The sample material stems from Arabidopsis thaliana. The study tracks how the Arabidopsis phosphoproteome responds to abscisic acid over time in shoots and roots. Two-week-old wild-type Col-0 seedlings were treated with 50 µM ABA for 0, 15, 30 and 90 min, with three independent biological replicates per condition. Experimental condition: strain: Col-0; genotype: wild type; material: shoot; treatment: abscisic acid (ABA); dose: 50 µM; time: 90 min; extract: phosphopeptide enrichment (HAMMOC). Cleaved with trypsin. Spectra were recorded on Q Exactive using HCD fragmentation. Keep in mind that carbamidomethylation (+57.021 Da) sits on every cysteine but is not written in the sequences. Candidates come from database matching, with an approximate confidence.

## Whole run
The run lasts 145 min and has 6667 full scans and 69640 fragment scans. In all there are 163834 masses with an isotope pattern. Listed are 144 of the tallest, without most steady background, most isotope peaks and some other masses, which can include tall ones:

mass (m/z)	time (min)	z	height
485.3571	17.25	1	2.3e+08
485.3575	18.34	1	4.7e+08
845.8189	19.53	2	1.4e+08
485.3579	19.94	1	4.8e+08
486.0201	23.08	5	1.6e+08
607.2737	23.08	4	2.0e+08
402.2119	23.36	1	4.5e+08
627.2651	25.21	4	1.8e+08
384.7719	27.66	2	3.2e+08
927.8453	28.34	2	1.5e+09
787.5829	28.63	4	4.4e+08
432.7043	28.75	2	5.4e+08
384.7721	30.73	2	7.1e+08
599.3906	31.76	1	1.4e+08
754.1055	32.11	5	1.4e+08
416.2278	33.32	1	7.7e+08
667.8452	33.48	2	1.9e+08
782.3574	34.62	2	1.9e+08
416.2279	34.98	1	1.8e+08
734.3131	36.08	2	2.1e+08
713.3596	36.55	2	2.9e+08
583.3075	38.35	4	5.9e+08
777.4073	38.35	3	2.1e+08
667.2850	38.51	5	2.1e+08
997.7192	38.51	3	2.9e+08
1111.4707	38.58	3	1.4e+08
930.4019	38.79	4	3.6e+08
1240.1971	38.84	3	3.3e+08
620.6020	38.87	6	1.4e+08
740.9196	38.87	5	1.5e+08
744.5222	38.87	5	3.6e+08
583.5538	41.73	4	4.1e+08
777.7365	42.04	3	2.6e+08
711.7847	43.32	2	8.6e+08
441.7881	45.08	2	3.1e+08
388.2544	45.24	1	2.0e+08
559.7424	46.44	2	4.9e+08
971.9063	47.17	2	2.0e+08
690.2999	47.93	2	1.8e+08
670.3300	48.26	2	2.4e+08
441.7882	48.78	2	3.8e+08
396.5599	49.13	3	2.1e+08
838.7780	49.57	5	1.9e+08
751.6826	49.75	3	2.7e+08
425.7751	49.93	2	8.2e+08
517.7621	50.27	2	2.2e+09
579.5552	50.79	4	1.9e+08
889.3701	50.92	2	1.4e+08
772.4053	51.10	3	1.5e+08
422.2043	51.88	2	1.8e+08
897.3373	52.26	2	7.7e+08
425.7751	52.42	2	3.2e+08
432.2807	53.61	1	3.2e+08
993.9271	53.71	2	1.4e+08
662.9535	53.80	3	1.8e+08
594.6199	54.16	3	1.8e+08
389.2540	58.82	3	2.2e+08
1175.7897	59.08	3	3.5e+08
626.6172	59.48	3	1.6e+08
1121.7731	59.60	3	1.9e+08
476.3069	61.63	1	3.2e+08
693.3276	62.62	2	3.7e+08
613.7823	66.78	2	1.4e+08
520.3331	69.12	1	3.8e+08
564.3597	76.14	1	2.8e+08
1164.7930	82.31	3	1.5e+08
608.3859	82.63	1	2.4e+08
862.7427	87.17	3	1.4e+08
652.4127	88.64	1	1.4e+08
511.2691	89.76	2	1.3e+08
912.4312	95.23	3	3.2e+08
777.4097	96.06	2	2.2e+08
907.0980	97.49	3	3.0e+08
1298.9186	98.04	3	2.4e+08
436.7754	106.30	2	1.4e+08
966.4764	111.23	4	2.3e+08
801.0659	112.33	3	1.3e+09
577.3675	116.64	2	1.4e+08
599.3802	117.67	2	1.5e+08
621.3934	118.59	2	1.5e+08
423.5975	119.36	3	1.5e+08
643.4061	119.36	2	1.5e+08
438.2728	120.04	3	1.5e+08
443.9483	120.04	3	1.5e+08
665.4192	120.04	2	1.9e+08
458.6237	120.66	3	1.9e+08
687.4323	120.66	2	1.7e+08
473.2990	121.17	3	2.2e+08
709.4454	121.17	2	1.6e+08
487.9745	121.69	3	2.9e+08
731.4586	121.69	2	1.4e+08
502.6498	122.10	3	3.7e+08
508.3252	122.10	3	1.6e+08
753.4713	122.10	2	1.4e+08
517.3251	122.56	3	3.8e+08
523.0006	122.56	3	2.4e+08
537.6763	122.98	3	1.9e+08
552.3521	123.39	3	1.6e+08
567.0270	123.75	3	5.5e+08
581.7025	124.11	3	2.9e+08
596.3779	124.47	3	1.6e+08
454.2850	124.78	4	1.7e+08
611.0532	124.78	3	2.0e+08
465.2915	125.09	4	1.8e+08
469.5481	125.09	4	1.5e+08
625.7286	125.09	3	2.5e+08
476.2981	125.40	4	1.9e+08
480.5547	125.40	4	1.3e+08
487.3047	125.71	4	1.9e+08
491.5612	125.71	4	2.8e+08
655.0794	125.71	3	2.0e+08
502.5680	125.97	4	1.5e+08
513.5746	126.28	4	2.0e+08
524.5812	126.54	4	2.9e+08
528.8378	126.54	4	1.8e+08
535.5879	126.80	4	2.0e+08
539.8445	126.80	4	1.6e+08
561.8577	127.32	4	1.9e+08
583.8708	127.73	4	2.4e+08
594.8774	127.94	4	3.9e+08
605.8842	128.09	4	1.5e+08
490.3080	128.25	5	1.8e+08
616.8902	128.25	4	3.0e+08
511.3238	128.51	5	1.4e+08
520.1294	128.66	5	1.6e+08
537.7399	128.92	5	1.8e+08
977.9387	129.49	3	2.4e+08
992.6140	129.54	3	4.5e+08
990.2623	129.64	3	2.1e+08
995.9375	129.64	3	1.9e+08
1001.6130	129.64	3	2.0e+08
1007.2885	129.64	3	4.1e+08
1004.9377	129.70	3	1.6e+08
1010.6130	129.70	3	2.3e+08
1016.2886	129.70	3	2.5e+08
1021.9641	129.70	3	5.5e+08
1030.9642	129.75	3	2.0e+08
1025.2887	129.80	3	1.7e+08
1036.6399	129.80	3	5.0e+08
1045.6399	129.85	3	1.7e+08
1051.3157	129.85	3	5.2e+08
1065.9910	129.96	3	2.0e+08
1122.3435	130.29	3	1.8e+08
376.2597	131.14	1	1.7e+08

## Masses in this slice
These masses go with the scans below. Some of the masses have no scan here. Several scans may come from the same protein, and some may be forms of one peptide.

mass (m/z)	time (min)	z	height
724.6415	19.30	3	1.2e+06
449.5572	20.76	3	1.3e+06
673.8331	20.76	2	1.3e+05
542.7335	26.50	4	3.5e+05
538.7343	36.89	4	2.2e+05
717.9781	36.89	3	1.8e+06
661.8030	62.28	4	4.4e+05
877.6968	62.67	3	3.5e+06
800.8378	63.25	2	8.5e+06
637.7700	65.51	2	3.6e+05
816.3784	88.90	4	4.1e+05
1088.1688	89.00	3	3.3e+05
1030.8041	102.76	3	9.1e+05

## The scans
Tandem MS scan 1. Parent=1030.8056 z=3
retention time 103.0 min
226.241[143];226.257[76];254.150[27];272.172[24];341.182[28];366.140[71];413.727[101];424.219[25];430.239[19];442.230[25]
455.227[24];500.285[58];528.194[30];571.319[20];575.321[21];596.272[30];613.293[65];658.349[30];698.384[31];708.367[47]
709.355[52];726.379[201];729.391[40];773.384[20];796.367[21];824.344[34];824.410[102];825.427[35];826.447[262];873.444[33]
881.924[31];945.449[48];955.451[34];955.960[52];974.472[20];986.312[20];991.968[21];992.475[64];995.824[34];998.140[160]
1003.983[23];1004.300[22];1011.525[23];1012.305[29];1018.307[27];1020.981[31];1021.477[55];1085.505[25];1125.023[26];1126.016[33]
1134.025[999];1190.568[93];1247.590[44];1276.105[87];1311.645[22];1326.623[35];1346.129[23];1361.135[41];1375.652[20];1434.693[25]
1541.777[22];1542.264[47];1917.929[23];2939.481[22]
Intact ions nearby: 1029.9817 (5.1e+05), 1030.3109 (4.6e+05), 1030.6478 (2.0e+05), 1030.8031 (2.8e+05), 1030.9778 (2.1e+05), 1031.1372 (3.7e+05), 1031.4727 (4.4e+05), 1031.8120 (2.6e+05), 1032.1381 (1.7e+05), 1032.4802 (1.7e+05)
What each peak is: 272.172 y2 +PR | 430.239 y4 +AS | 729.391 y7 +GLE | 873.444 y9 +GS | 1434.693 y14 | 824.410 y16²⁺ +GR | 881.924 y17²⁺ +D | 955.451 y18²⁺ +F | 1020.981 y19²⁺ +M | 1085.505 y20²⁺ +E | 1134.025 y21²⁺ +P | 1190.568 y22²⁺ +I | 1247.590 y23²⁺ +N | 1276.105 y24²⁺ +G | 1326.623 y25²⁺ +T | 1125.023 y21-H2O²⁺ | 254.150 b3-H2O | 341.182 b4-H3PO4 | 442.230 b5-H3PO4 | 613.293 b7-H3PO4 | 726.379 b8-H3PO4 | 945.449 b18-H3PO4²⁺ | 1361.135 b27-H3PO4²⁺ | 998.140 parent-H3PO4³⁺ | 955.960 y18²⁺ M+1 | 1021.477 y19²⁺ M+1
First choice: ASLS[Phospho]TGNIPEMFDGRPSFTEGSGLEASPR
Confidence in the match: 90%
Other candidates: AS[Phospho]LSTGNIPEMFDGRPSFTEGSGLEASPR [5%]
These differ only in where the modification sits.
From: Trafficking protein particle complex II-specific subunit 130 homolog (TRS130, F4K0C4)

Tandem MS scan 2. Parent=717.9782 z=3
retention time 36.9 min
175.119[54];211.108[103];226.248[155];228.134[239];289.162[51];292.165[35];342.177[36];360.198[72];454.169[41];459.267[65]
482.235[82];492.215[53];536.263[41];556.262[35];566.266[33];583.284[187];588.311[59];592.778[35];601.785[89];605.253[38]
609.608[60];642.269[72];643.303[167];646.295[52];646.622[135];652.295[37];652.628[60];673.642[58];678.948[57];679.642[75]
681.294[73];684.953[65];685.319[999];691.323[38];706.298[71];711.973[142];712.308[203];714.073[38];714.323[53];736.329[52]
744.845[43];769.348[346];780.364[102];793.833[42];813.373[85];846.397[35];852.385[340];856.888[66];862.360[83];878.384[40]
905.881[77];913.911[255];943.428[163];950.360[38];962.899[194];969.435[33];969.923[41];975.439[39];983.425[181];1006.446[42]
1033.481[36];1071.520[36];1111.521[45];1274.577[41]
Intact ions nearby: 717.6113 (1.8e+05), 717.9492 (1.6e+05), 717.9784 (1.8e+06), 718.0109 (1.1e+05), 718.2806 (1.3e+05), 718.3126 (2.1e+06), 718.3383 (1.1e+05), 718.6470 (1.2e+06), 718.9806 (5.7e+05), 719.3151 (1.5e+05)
What each peak is: 175.119 y1 +R | 482.235 y4 +GSY | 583.284 y5 +T | 769.348 y7 +GE | 950.360 y8 +T[Phospho] | 605.253 y10²⁺ +KM | 793.833 y13²⁺ +DVY | 862.360 y14²⁺ +H | 905.881 y15²⁺ +S | 962.899 y16²⁺ +N | 642.269 y16³⁺ | 684.953 y17³⁺ +Q | 228.134 b2 +VQ | 342.177 b3 +N | 566.266 b5 +SH | 681.294 b6 +D | 780.364 b7 +V | 943.428 b8 +Y | 1071.520 b9 +K | 536.263 b9²⁺ | 601.785 b10²⁺ +M | 852.385 y8-H3PO4 | 983.425 y9-H3PO4 | 492.215 y9-H3PO4²⁺ | 1111.521 y10-H3PO4 | 556.262 y10-H3PO4²⁺ | 1274.577 y11-H3PO4 | 744.845 y13-H3PO4²⁺ | 813.373 y14-H3PO4²⁺ | 856.888 y15-H3PO4²⁺ | 913.911 y16-H3PO4²⁺ | 211.108 b2-NH3 | 592.778 b10-H2O²⁺ | 643.303 b11-H3PO4²⁺ | 685.319 parent-H3PO4³⁺ | 711.973 parent-H2O³⁺ | 712.308 parent-NH3³⁺ | 292.165 int. YK | 454.169 int. NSHD
First choice: VQNSHDVYKMT[Phospho]GETGSYR
Confidence in the match: 99%
From: Serine/threonine-protein kinase VIK (VIK, Q9XI87)

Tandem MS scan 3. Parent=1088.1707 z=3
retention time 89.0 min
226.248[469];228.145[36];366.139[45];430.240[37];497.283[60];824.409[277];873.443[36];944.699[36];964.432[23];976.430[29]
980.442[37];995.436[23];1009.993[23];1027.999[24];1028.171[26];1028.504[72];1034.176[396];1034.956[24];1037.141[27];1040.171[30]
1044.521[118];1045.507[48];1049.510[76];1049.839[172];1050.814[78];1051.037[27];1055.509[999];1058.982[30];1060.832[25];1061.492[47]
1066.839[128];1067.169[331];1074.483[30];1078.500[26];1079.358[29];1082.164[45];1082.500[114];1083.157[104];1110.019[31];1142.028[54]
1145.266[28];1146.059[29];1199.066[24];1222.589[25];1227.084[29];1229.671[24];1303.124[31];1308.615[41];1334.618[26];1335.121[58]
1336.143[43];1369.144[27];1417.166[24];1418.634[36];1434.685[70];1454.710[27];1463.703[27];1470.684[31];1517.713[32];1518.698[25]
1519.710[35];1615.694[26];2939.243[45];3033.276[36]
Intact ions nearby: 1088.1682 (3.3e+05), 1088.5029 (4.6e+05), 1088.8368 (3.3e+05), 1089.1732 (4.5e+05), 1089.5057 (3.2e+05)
Against scan 1, this peptide measures about 172.10 Da heavier. Shared peaks include scan 1's y4, y9, y14 and y16²⁺.
What each peak is: 430.240 y4 | 873.443 y9 | 1434.685 y14 | 824.409 y16²⁺ +GR | 1142.028 y21²⁺ | 1334.618 y25²⁺ | 228.145 b2 +RA | 1615.694 b14 | 1110.019 y21-CH4SO²⁺ | 1369.144 y26-H3PO4²⁺ | 497.283 b5-H3PO4 | 1517.713 b14-H3PO4 | 1055.509 parent-H3PO4³⁺ | 1066.839 parent-CH4SO³⁺ | 1082.164 parent-H2O³⁺ | 1082.500 parent-NH3³⁺ | 1067.169 parent-CH4SO³⁺ M+1 | 1335.121 y25²⁺ M+1
First choice: RASLS[Phospho]TGNIPEM[Oxidation]FDGRPSFTEGSGLEASPR
Confidence in the match: 65%
Other candidates: RAS[Phospho]LSTGNIPEM[Oxidation]FDGRPSFTEGSGLEASPR [25%]
These differ only in where the modification sits.
From: Trafficking protein particle complex II-specific subunit 130 homolog (TRS130, F4K0C4)

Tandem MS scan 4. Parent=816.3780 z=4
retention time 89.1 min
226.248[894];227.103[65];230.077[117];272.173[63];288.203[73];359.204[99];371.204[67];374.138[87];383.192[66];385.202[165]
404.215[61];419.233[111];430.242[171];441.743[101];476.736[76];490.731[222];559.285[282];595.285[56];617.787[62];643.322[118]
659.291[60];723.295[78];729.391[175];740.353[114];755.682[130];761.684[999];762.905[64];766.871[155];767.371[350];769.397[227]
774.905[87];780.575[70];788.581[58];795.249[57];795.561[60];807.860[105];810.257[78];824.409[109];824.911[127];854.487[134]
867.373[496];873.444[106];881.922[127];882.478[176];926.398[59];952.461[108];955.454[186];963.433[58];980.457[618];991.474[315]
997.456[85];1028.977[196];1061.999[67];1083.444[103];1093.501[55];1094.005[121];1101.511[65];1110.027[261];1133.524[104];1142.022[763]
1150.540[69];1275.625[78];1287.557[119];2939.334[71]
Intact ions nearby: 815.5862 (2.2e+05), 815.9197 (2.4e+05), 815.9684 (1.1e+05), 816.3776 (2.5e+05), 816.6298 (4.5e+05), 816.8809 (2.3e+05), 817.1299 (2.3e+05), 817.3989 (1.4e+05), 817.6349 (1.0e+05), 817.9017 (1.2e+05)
What each peak is: 272.173 y2 +PR | 359.204 y3 +S | 430.242 y4 +A | 559.285 y5 +E | 729.391 y7 +GL | 873.444 y9 +GS | 824.409 y16²⁺ | 881.922 y17²⁺ +D | 955.454 y18²⁺ +F | 1028.977 y19²⁺ +M[Oxidation] | 1093.501 y20²⁺ +E | 1142.022 y21²⁺ +P | 761.684 y21³⁺ | 867.373 b8 | 980.457 b9 +I | 490.731 b9²⁺ | 963.433 b17²⁺ | 1110.027 y21-CH4SO²⁺ | 769.397 b8-H3PO4 | 385.202 b8-H3PO4²⁺ | 882.478 b9-H3PO4 | 441.743 b9-H3PO4²⁺ | 1287.557 b24-NH3²⁺ | 952.461 a9 | 227.103 int. PE | 374.138 int. PEM[Oxidation] | 824.911 y16²⁺ M+1 | 1094.005 y20²⁺ M+1
First choice: RASLS[Phospho]TGNIPEM[Oxidation]FDGRPSFTEGSGLEASPR
Confidence in the match: 40%
Other candidates: RAS[Phospho]LSTGNIPEM[Oxidation]FDGRPSFTEGSGLEASPR [35%]; RASLST[Phospho]GNIPEM[Oxidation]FDGRPSFTEGSGLEASPR [15%]
These differ only in where the modification sits.
From: Trafficking protein particle complex II-specific subunit 130 homolog (TRS130, F4K0C4)

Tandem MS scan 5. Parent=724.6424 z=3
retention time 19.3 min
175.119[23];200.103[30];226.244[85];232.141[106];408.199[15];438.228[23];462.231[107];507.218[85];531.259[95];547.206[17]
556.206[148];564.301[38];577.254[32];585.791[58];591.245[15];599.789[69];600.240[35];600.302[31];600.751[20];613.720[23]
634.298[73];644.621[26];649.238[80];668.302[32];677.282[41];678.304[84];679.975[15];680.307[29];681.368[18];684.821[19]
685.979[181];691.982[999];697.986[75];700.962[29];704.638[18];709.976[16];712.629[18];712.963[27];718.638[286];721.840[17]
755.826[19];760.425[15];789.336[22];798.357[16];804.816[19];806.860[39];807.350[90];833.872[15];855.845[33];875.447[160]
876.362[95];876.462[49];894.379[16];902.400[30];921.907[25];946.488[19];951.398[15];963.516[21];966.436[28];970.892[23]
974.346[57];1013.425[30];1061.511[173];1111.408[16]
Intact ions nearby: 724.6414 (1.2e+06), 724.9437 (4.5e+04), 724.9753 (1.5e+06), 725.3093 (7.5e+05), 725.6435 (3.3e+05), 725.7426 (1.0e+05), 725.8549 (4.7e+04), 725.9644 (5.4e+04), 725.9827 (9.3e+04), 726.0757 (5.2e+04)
What each peak is: 175.119 y1 +R | 232.141 y2 +G | 462.231 y4 +TE | 577.254 y5 +D | 678.304 y6 +T | 807.350 y7 +E | 974.346 y8 +S[Phospho] | 1111.408 y9 +H | 556.206 y9²⁺ | 613.720 y10²⁺ +D | 649.238 y11²⁺ +A | 804.816 y14²⁺ +PVD | 951.398 y16²⁺ +HR | 677.282 y18³⁺ +GA | 700.962 y19³⁺ +A | 200.103 b3 +AAG | 408.199 b5 +AH | 564.301 b6 +R | 760.425 b8 +PV | 875.447 b9 +D | 438.228 b9²⁺ | 946.488 b10 +A | 1061.511 b11 +D | 531.259 b11²⁺ | 599.789 b12²⁺ +H | 855.845 b16²⁺ | 970.892 b18²⁺ +TE | 789.336 y7-H2O | 876.362 y8-H3PO4 | 1013.425 y9-H3PO4 | 507.218 y9-H3PO4²⁺ | 547.206 y9-H2O²⁺ | 755.826 y14-H3PO4²⁺ | 833.872 y15-H3PO4²⁺ | 902.400 y16-H3PO4²⁺ | 966.436 y18-H3PO4²⁺ | 634.298 b13-H3PO4²⁺ | 806.860 b16-H3PO4²⁺ | 921.907 b18-H3PO4²⁺ | 691.982 parent-H3PO4³⁺ | 718.638 parent-H2O³⁺
First choice: AAGAHRPVDADHS[Phospho]ETDTEGR
Confidence in the match: 99%
From: Trafficking protein particle complex II-specific subunit 130 homolog (TRS130, F4K0C4)

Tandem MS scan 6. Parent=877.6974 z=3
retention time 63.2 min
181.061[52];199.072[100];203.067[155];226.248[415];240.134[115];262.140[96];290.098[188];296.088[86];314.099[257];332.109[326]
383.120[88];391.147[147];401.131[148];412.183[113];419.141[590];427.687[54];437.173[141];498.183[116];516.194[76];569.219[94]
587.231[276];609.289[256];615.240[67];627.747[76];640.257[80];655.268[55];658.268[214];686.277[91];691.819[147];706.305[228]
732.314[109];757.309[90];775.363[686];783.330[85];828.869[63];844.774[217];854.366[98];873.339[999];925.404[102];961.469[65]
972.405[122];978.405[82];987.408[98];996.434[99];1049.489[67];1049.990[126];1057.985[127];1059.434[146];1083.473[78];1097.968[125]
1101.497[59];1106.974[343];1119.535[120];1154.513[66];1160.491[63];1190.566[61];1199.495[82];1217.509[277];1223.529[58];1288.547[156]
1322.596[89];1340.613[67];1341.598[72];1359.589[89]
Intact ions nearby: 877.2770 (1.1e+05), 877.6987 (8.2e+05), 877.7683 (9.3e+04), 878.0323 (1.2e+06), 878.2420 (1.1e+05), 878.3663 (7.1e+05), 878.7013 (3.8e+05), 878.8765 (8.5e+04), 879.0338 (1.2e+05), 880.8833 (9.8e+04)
What each peak is: 262.140 y2 +DK | 609.289 y5 +PSY | 873.339 y7 +PS[Phospho] | 437.173 y7²⁺ | 972.405 y8 +V | 1059.434 y9 +S | 1160.491 y10 +T | 1217.509 y11 +G | 1288.547 y12 +A | 1359.589 y13 +A | 987.408 y20²⁺ | 1106.974 y23²⁺ +PAA | 332.109 b3 +[Acetyl]-SSD | 419.141 b4 +S | 516.194 b5 +P | 587.231 b6 +A | 658.268 b7 +A | 775.363 y7-H3PO4 | 961.469 y9-H3PO4 | 1119.535 y11-H3PO4 | 1199.495 y11-H2O | 1190.566 y12-H3PO4 | 978.405 y20-H2O²⁺ | 1057.985 y23-H3PO4²⁺ | 1097.968 y23-H2O²⁺ | 1101.497 y24-H3PO4²⁺ | 199.072 b2-H2O | 314.099 b3-H2O | 401.131 b4-H2O | 498.183 b5-H2O | 569.219 b6-H2O | 640.257 b7-H2O | 391.147 a4 | 203.067 int. SD | 240.134 int. PAA | 290.098 int. SDS | 412.183 int. PAAGD
First choice: [Acetyl]-SSDSPAAGDGGEQAAAGTSVPS[Phospho]PSYDK
Confidence in the match: 98%
From: Serine/threonine-protein kinase VIK (VIK, Q9XI87)

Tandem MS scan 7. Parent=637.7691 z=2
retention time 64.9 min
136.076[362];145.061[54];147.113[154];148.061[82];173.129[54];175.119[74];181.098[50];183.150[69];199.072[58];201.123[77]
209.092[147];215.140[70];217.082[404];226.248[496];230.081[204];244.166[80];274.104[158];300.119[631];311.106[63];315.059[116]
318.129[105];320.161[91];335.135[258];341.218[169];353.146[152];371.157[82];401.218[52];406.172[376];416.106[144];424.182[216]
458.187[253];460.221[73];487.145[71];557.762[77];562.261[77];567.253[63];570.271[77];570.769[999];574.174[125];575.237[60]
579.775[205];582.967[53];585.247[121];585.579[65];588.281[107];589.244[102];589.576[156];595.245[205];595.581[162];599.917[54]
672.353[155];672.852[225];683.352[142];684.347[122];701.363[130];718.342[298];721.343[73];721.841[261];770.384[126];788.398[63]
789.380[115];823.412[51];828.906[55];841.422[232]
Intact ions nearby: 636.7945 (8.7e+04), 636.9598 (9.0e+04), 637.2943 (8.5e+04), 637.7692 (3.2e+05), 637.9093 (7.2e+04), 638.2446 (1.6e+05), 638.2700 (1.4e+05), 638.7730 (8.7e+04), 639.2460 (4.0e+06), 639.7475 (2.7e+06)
What each peak is: 148.061 y1 +E | 315.059 y2 +S[Phospho] | 416.106 y3 +T | 487.145 y4 +A | 574.174 y5 +S | 588.281 b6 | 701.363 b7 +I | 788.398 b8 +S | 217.082 y2-H3PO4 | 318.129 y3-H3PO4 | 209.092 b2-NH3 | 353.146 b4-NH3 | 424.182 b5-NH3 | 570.271 b6-H2O | 683.352 b7-H2O | 770.384 b8-H2O | 841.422 b9-H2O | 460.221 int. PGSAF
First choice: QPGSAFISATS[Phospho]E
Confidence in the match: 98%
From: Large ribosomal subunit protein uL16x (RPL10C, Q93W22)

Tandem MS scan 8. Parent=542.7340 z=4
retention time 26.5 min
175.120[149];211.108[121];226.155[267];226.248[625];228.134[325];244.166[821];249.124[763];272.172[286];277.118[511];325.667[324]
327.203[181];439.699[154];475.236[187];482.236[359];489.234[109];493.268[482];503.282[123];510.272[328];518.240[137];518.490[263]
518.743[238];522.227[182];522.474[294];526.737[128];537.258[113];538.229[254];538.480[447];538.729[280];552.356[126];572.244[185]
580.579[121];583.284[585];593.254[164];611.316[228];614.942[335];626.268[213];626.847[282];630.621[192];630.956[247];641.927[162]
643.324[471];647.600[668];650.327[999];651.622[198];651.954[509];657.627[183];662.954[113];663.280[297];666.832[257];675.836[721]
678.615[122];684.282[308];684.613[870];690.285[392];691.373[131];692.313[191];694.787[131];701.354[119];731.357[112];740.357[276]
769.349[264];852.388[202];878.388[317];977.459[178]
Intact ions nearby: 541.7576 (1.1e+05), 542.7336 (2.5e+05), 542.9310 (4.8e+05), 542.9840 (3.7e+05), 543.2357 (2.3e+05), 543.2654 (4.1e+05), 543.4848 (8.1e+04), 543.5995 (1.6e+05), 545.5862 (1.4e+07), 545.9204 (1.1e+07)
What each peak is: 175.120 y1 +R | 482.236 y4 +GSY | 583.284 y5 +T | 769.349 y7 +GE | 647.600 y16³⁺ | 690.285 y17³⁺ +Q | 228.134 b2 +VQ | 852.388 y8-H2O | 211.108 b2-NH3 | 663.280 b6-H3PO4 | 518.240 parent-H3PO4⁴⁺ | 526.737 parent-CH4SO⁴⁺ | 538.229 parent-H2O⁴⁺ | 538.480 parent-NH3⁴⁺ | 518.490 parent-H3PO4⁴⁺ M+1 | 518.743 parent-H3PO4⁴⁺ M+2 | 538.729 parent-NH3⁴⁺ M+1
First choice: VQNS[Phospho]HDVYKM[Oxidation]TGETGSYR
Confidence in the match: 50%
Other candidates: VQNSHDVY[Phospho]KM[Oxidation]TGETGSYR [20%]; VQNSHDVYKM[Oxidation]T[Phospho]GETGSYR [20%]
These differ only in where the modification sits.
From: Serine/threonine-protein kinase VIK (VIK, Q9XI87)

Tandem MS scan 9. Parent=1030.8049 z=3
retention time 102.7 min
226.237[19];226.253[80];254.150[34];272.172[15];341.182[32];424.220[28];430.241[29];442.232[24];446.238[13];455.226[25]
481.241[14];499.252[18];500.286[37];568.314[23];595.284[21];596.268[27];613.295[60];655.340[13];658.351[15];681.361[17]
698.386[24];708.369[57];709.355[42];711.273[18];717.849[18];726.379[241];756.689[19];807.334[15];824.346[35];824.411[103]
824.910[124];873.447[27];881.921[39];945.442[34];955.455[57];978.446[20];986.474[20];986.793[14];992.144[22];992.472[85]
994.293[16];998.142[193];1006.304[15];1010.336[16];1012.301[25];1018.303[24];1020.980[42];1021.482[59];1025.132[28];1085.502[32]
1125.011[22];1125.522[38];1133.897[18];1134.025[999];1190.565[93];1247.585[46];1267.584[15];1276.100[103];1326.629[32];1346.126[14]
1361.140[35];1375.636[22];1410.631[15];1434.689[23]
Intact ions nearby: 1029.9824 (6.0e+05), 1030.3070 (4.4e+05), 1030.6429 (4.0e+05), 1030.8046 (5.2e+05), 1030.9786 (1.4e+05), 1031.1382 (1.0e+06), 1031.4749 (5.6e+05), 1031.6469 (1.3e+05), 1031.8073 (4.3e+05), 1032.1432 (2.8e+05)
The same precursor as scan 1 and at about the same time. Recurring here: scan 1's y18²⁺, y19²⁺, y20²⁺, y21²⁺, y22²⁺, y23²⁺, y24²⁺ and y25²⁺.
What each peak is: 272.172 y2 +PR | 430.241 y4 +AS | 873.447 y9 | 1434.689 y14 | 717.849 y14²⁺ | 824.411 y16²⁺ +GR | 881.921 y17²⁺ +D | 955.455 y18²⁺ +F | 1020.980 y19²⁺ +M | 1085.502 y20²⁺ +E | 1134.025 y21²⁺ +P | 1190.565 y22²⁺ +I | 1247.585 y23²⁺ +N | 1276.100 y24²⁺ +G | 1326.629 y25²⁺ +T | 711.273 b7 | 824.346 b8 +I | 655.340 y6-NH3 | 1125.011 y21-H2O²⁺ | 1125.522 y21-NH3²⁺ | 1267.584 y24-NH3²⁺ | 254.150 b3-H2O | 341.182 b4-H3PO4 | 442.232 b5-H3PO4 | 499.252 b6-H3PO4 | 613.295 b7-H3PO4 | 726.379 b8-H3PO4 | 807.334 b8-NH3 | 945.442 b18-H3PO4²⁺ | 1361.140 b27-H3PO4²⁺ | 998.142 parent-H3PO4³⁺ | 1025.132 parent-NH3³⁺ | 824.910 y16²⁺ M+1 | 1021.482 y19²⁺ M+1
First choice: ASLS[Phospho]TGNIPEMFDGRPSFTEGSGLEASPR
Confidence in the match: 75%
Other candidates: AS[Phospho]LSTGNIPEMFDGRPSFTEGSGLEASPR [20%]
These differ only in where the modification sits.
From: Trafficking protein particle complex II-specific subunit 130 homolog (TRS130, F4K0C4)

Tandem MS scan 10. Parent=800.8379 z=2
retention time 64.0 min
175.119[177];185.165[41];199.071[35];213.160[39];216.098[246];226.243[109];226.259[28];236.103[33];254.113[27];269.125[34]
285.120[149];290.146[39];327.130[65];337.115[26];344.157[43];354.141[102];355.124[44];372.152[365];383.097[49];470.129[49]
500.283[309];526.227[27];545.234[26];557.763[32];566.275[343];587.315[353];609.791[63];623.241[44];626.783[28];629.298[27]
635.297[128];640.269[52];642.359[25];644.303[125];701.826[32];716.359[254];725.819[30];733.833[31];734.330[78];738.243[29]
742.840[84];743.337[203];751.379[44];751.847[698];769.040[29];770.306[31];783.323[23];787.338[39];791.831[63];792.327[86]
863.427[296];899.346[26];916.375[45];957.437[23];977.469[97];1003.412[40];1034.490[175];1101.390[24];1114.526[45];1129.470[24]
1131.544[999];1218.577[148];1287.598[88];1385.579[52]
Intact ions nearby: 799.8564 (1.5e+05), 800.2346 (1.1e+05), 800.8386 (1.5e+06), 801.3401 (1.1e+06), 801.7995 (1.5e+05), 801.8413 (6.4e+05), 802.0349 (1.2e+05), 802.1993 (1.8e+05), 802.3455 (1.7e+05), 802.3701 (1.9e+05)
What each peak is: 175.119 y1 +R | 290.146 y2 +D | 500.283 y4 +PL | 587.315 y5 +S | 716.359 y6 +E | 863.427 y7 +F | 977.469 y8 +N | 1034.490 y9 +G | 1131.544 y10 +P | 566.275 y10²⁺ | 1218.577 y11 +S | 609.791 y11²⁺ | 1385.579 y12 +S[Phospho] | 216.098 b2 +TN | 383.097 b3 +S[Phospho] | 470.129 b4 +S | 738.243 b7 +PGN | 1101.390 b10 +FES | 1114.526 y10-NH3 | 557.763 y10-NH3²⁺ | 1287.598 y12-H3PO4 | 644.303 y12-H3PO4²⁺ | 199.071 b2-NH3 | 285.120 b3-H3PO4 | 372.152 b4-H3PO4 | 526.227 b6-H3PO4 | 640.269 b7-H3PO4 | 787.338 b8-H3PO4 | 916.375 b9-H3PO4 | 1003.412 b10-H3PO4 | 751.847 parent-H3PO4²⁺ | 791.831 parent-H2O²⁺ | 792.327 parent-NH3²⁺ | 269.125 int. PGN | 545.234 int. PGNFE
First choice: TNS[Phospho]SPGNFESPLDR
Confidence in the match: 99%
From: Trafficking protein particle complex II-specific subunit 130 homolog (TRS130, F4K0C4)

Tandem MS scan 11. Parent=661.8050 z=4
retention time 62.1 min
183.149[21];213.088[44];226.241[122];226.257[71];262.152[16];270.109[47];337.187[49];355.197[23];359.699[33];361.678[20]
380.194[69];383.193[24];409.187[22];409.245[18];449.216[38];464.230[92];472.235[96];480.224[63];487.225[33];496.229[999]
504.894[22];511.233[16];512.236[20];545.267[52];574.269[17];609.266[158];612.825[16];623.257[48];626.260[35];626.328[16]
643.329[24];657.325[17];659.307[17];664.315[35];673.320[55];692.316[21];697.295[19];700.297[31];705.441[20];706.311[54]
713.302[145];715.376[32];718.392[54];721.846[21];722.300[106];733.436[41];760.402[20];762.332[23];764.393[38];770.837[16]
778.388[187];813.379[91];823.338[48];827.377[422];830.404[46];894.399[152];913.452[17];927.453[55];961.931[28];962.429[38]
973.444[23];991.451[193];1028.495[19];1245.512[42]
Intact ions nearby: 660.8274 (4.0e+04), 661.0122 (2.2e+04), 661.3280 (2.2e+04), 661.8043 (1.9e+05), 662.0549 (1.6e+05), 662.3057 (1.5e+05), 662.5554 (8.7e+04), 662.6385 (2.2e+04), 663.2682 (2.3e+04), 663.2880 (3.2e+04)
What each peak is: nothing assigned
First choice: not identified

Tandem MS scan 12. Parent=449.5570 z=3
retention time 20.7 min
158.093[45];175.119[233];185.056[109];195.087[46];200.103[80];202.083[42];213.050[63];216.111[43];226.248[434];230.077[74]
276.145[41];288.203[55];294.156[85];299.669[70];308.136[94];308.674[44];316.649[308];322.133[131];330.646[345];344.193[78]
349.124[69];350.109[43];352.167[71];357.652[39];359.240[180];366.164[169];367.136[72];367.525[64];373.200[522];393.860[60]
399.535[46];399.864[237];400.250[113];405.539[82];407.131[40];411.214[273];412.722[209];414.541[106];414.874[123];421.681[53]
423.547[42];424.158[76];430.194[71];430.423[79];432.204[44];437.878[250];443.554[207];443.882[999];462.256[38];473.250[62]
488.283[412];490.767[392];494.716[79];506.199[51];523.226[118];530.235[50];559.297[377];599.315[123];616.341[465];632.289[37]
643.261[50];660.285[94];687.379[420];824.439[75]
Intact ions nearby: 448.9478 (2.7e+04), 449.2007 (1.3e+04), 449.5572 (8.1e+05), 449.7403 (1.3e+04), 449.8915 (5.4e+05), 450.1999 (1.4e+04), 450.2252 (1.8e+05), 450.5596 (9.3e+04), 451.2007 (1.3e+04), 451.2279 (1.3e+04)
What each peak is: 175.119 y1 +R | 288.203 y2 +L | 359.240 y3 +A | 488.283 y4 +E | 616.341 y5 +Q | 308.674 y5²⁺ | 687.379 y6 +A | 344.193 y6²⁺ | 824.439 y7 +H | 412.722 y7²⁺ | 462.256 y8²⁺ +V | 490.767 y9²⁺ +G | 559.297 y10²⁺ +H | 373.200 y10³⁺ | 411.214 y11³⁺ +N | 230.077 b2 +DN | 367.136 b3 +H | 424.158 b4 +G | 523.226 b5 +V | 660.285 b6 +H | 330.646 b6²⁺ | 366.164 b7²⁺ +A | 430.194 b8²⁺ +Q | 494.716 b9²⁺ +E | 530.235 b10²⁺ +A | 158.093 y1-NH3 | 599.315 y5-NH3 | 299.669 y5-H2O²⁺ | 213.050 b2-NH3 | 349.124 b3-H2O | 350.109 b3-NH3 | 407.131 b4-NH3 | 506.199 b5-NH3 | 643.261 b6-NH3 | 322.133 b6-NH3²⁺ | 357.652 b7-NH3²⁺ | 421.681 b8-NH3²⁺ | 202.083 a2 | 632.289 a6 | 443.554 parent-H2O³⁺ | 443.882 parent-NH3³⁺ | 195.087 int. HG | 200.103 int. AQ | 294.156 int. HGV
First choice: DNHGVHAQEALR
Confidence in the match: 99%
From: Large ribosomal subunit protein uL16x (RPL10C, Q93W22)

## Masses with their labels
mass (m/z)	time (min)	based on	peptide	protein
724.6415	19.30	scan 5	AAGAHRPVDADHS[Phospho]ETDTEGR	TRS130
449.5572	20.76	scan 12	DNHGVHAQEALR	RPL10C
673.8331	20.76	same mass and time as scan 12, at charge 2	DNHGVHAQEALR	RPL10C
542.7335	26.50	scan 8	VQNS[Phospho]HDVYKM[Oxidation]TGETGSYR (site uncertain)	VIK
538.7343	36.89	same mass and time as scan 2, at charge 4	VQNSHDVYKMT[Phospho]GETGSYR	VIK
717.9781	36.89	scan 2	VQNSHDVYKMT[Phospho]GETGSYR	VIK
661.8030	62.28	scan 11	not assigned	-
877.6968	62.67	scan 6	[Acetyl]-SSDSPAAGDGGEQAAAGTSVPS[Phospho]PSYDK	VIK
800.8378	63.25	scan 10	TNS[Phospho]SPGNFESPLDR	TRS130
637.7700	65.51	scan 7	QPGSAFISATS[Phospho]E	RPL10C
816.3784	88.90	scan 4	RASLS[Phospho]TGNIPEM[Oxidation]FDGRPSFTEGSGLEASPR (site uncertain)	TRS130
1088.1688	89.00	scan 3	RASLS[Phospho]TGNIPEM[Oxidation]FDGRPSFTEGSGLEASPR (site uncertain)	TRS130
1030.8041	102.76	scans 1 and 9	ASLS[Phospho]TGNIPEMFDGRPSFTEGSGLEASPR (site uncertain)	TRS130

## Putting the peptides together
- Scans 1, 3, 4, 5, 9 and 10: 4 peptides of Trafficking protein particle complex II-specific subunit 130 homolog (TRS130, F4K0C4). These scans cover residues 473-502, 517-530 and 1092-1111 of its 1259 residues.
- Scans 2, 6 and 8: 2 peptides of Serine/threonine-protein kinase VIK (VIK, Q9XI87). These scans cover residues 2-28 and 314-331 of its 438 residues.
- Scans 7 and 12: 2 peptides of Large ribosomal subunit protein uL16x (RPL10C, Q93W22). These scans cover residues 142-153 and 210-221 of its 221 residues.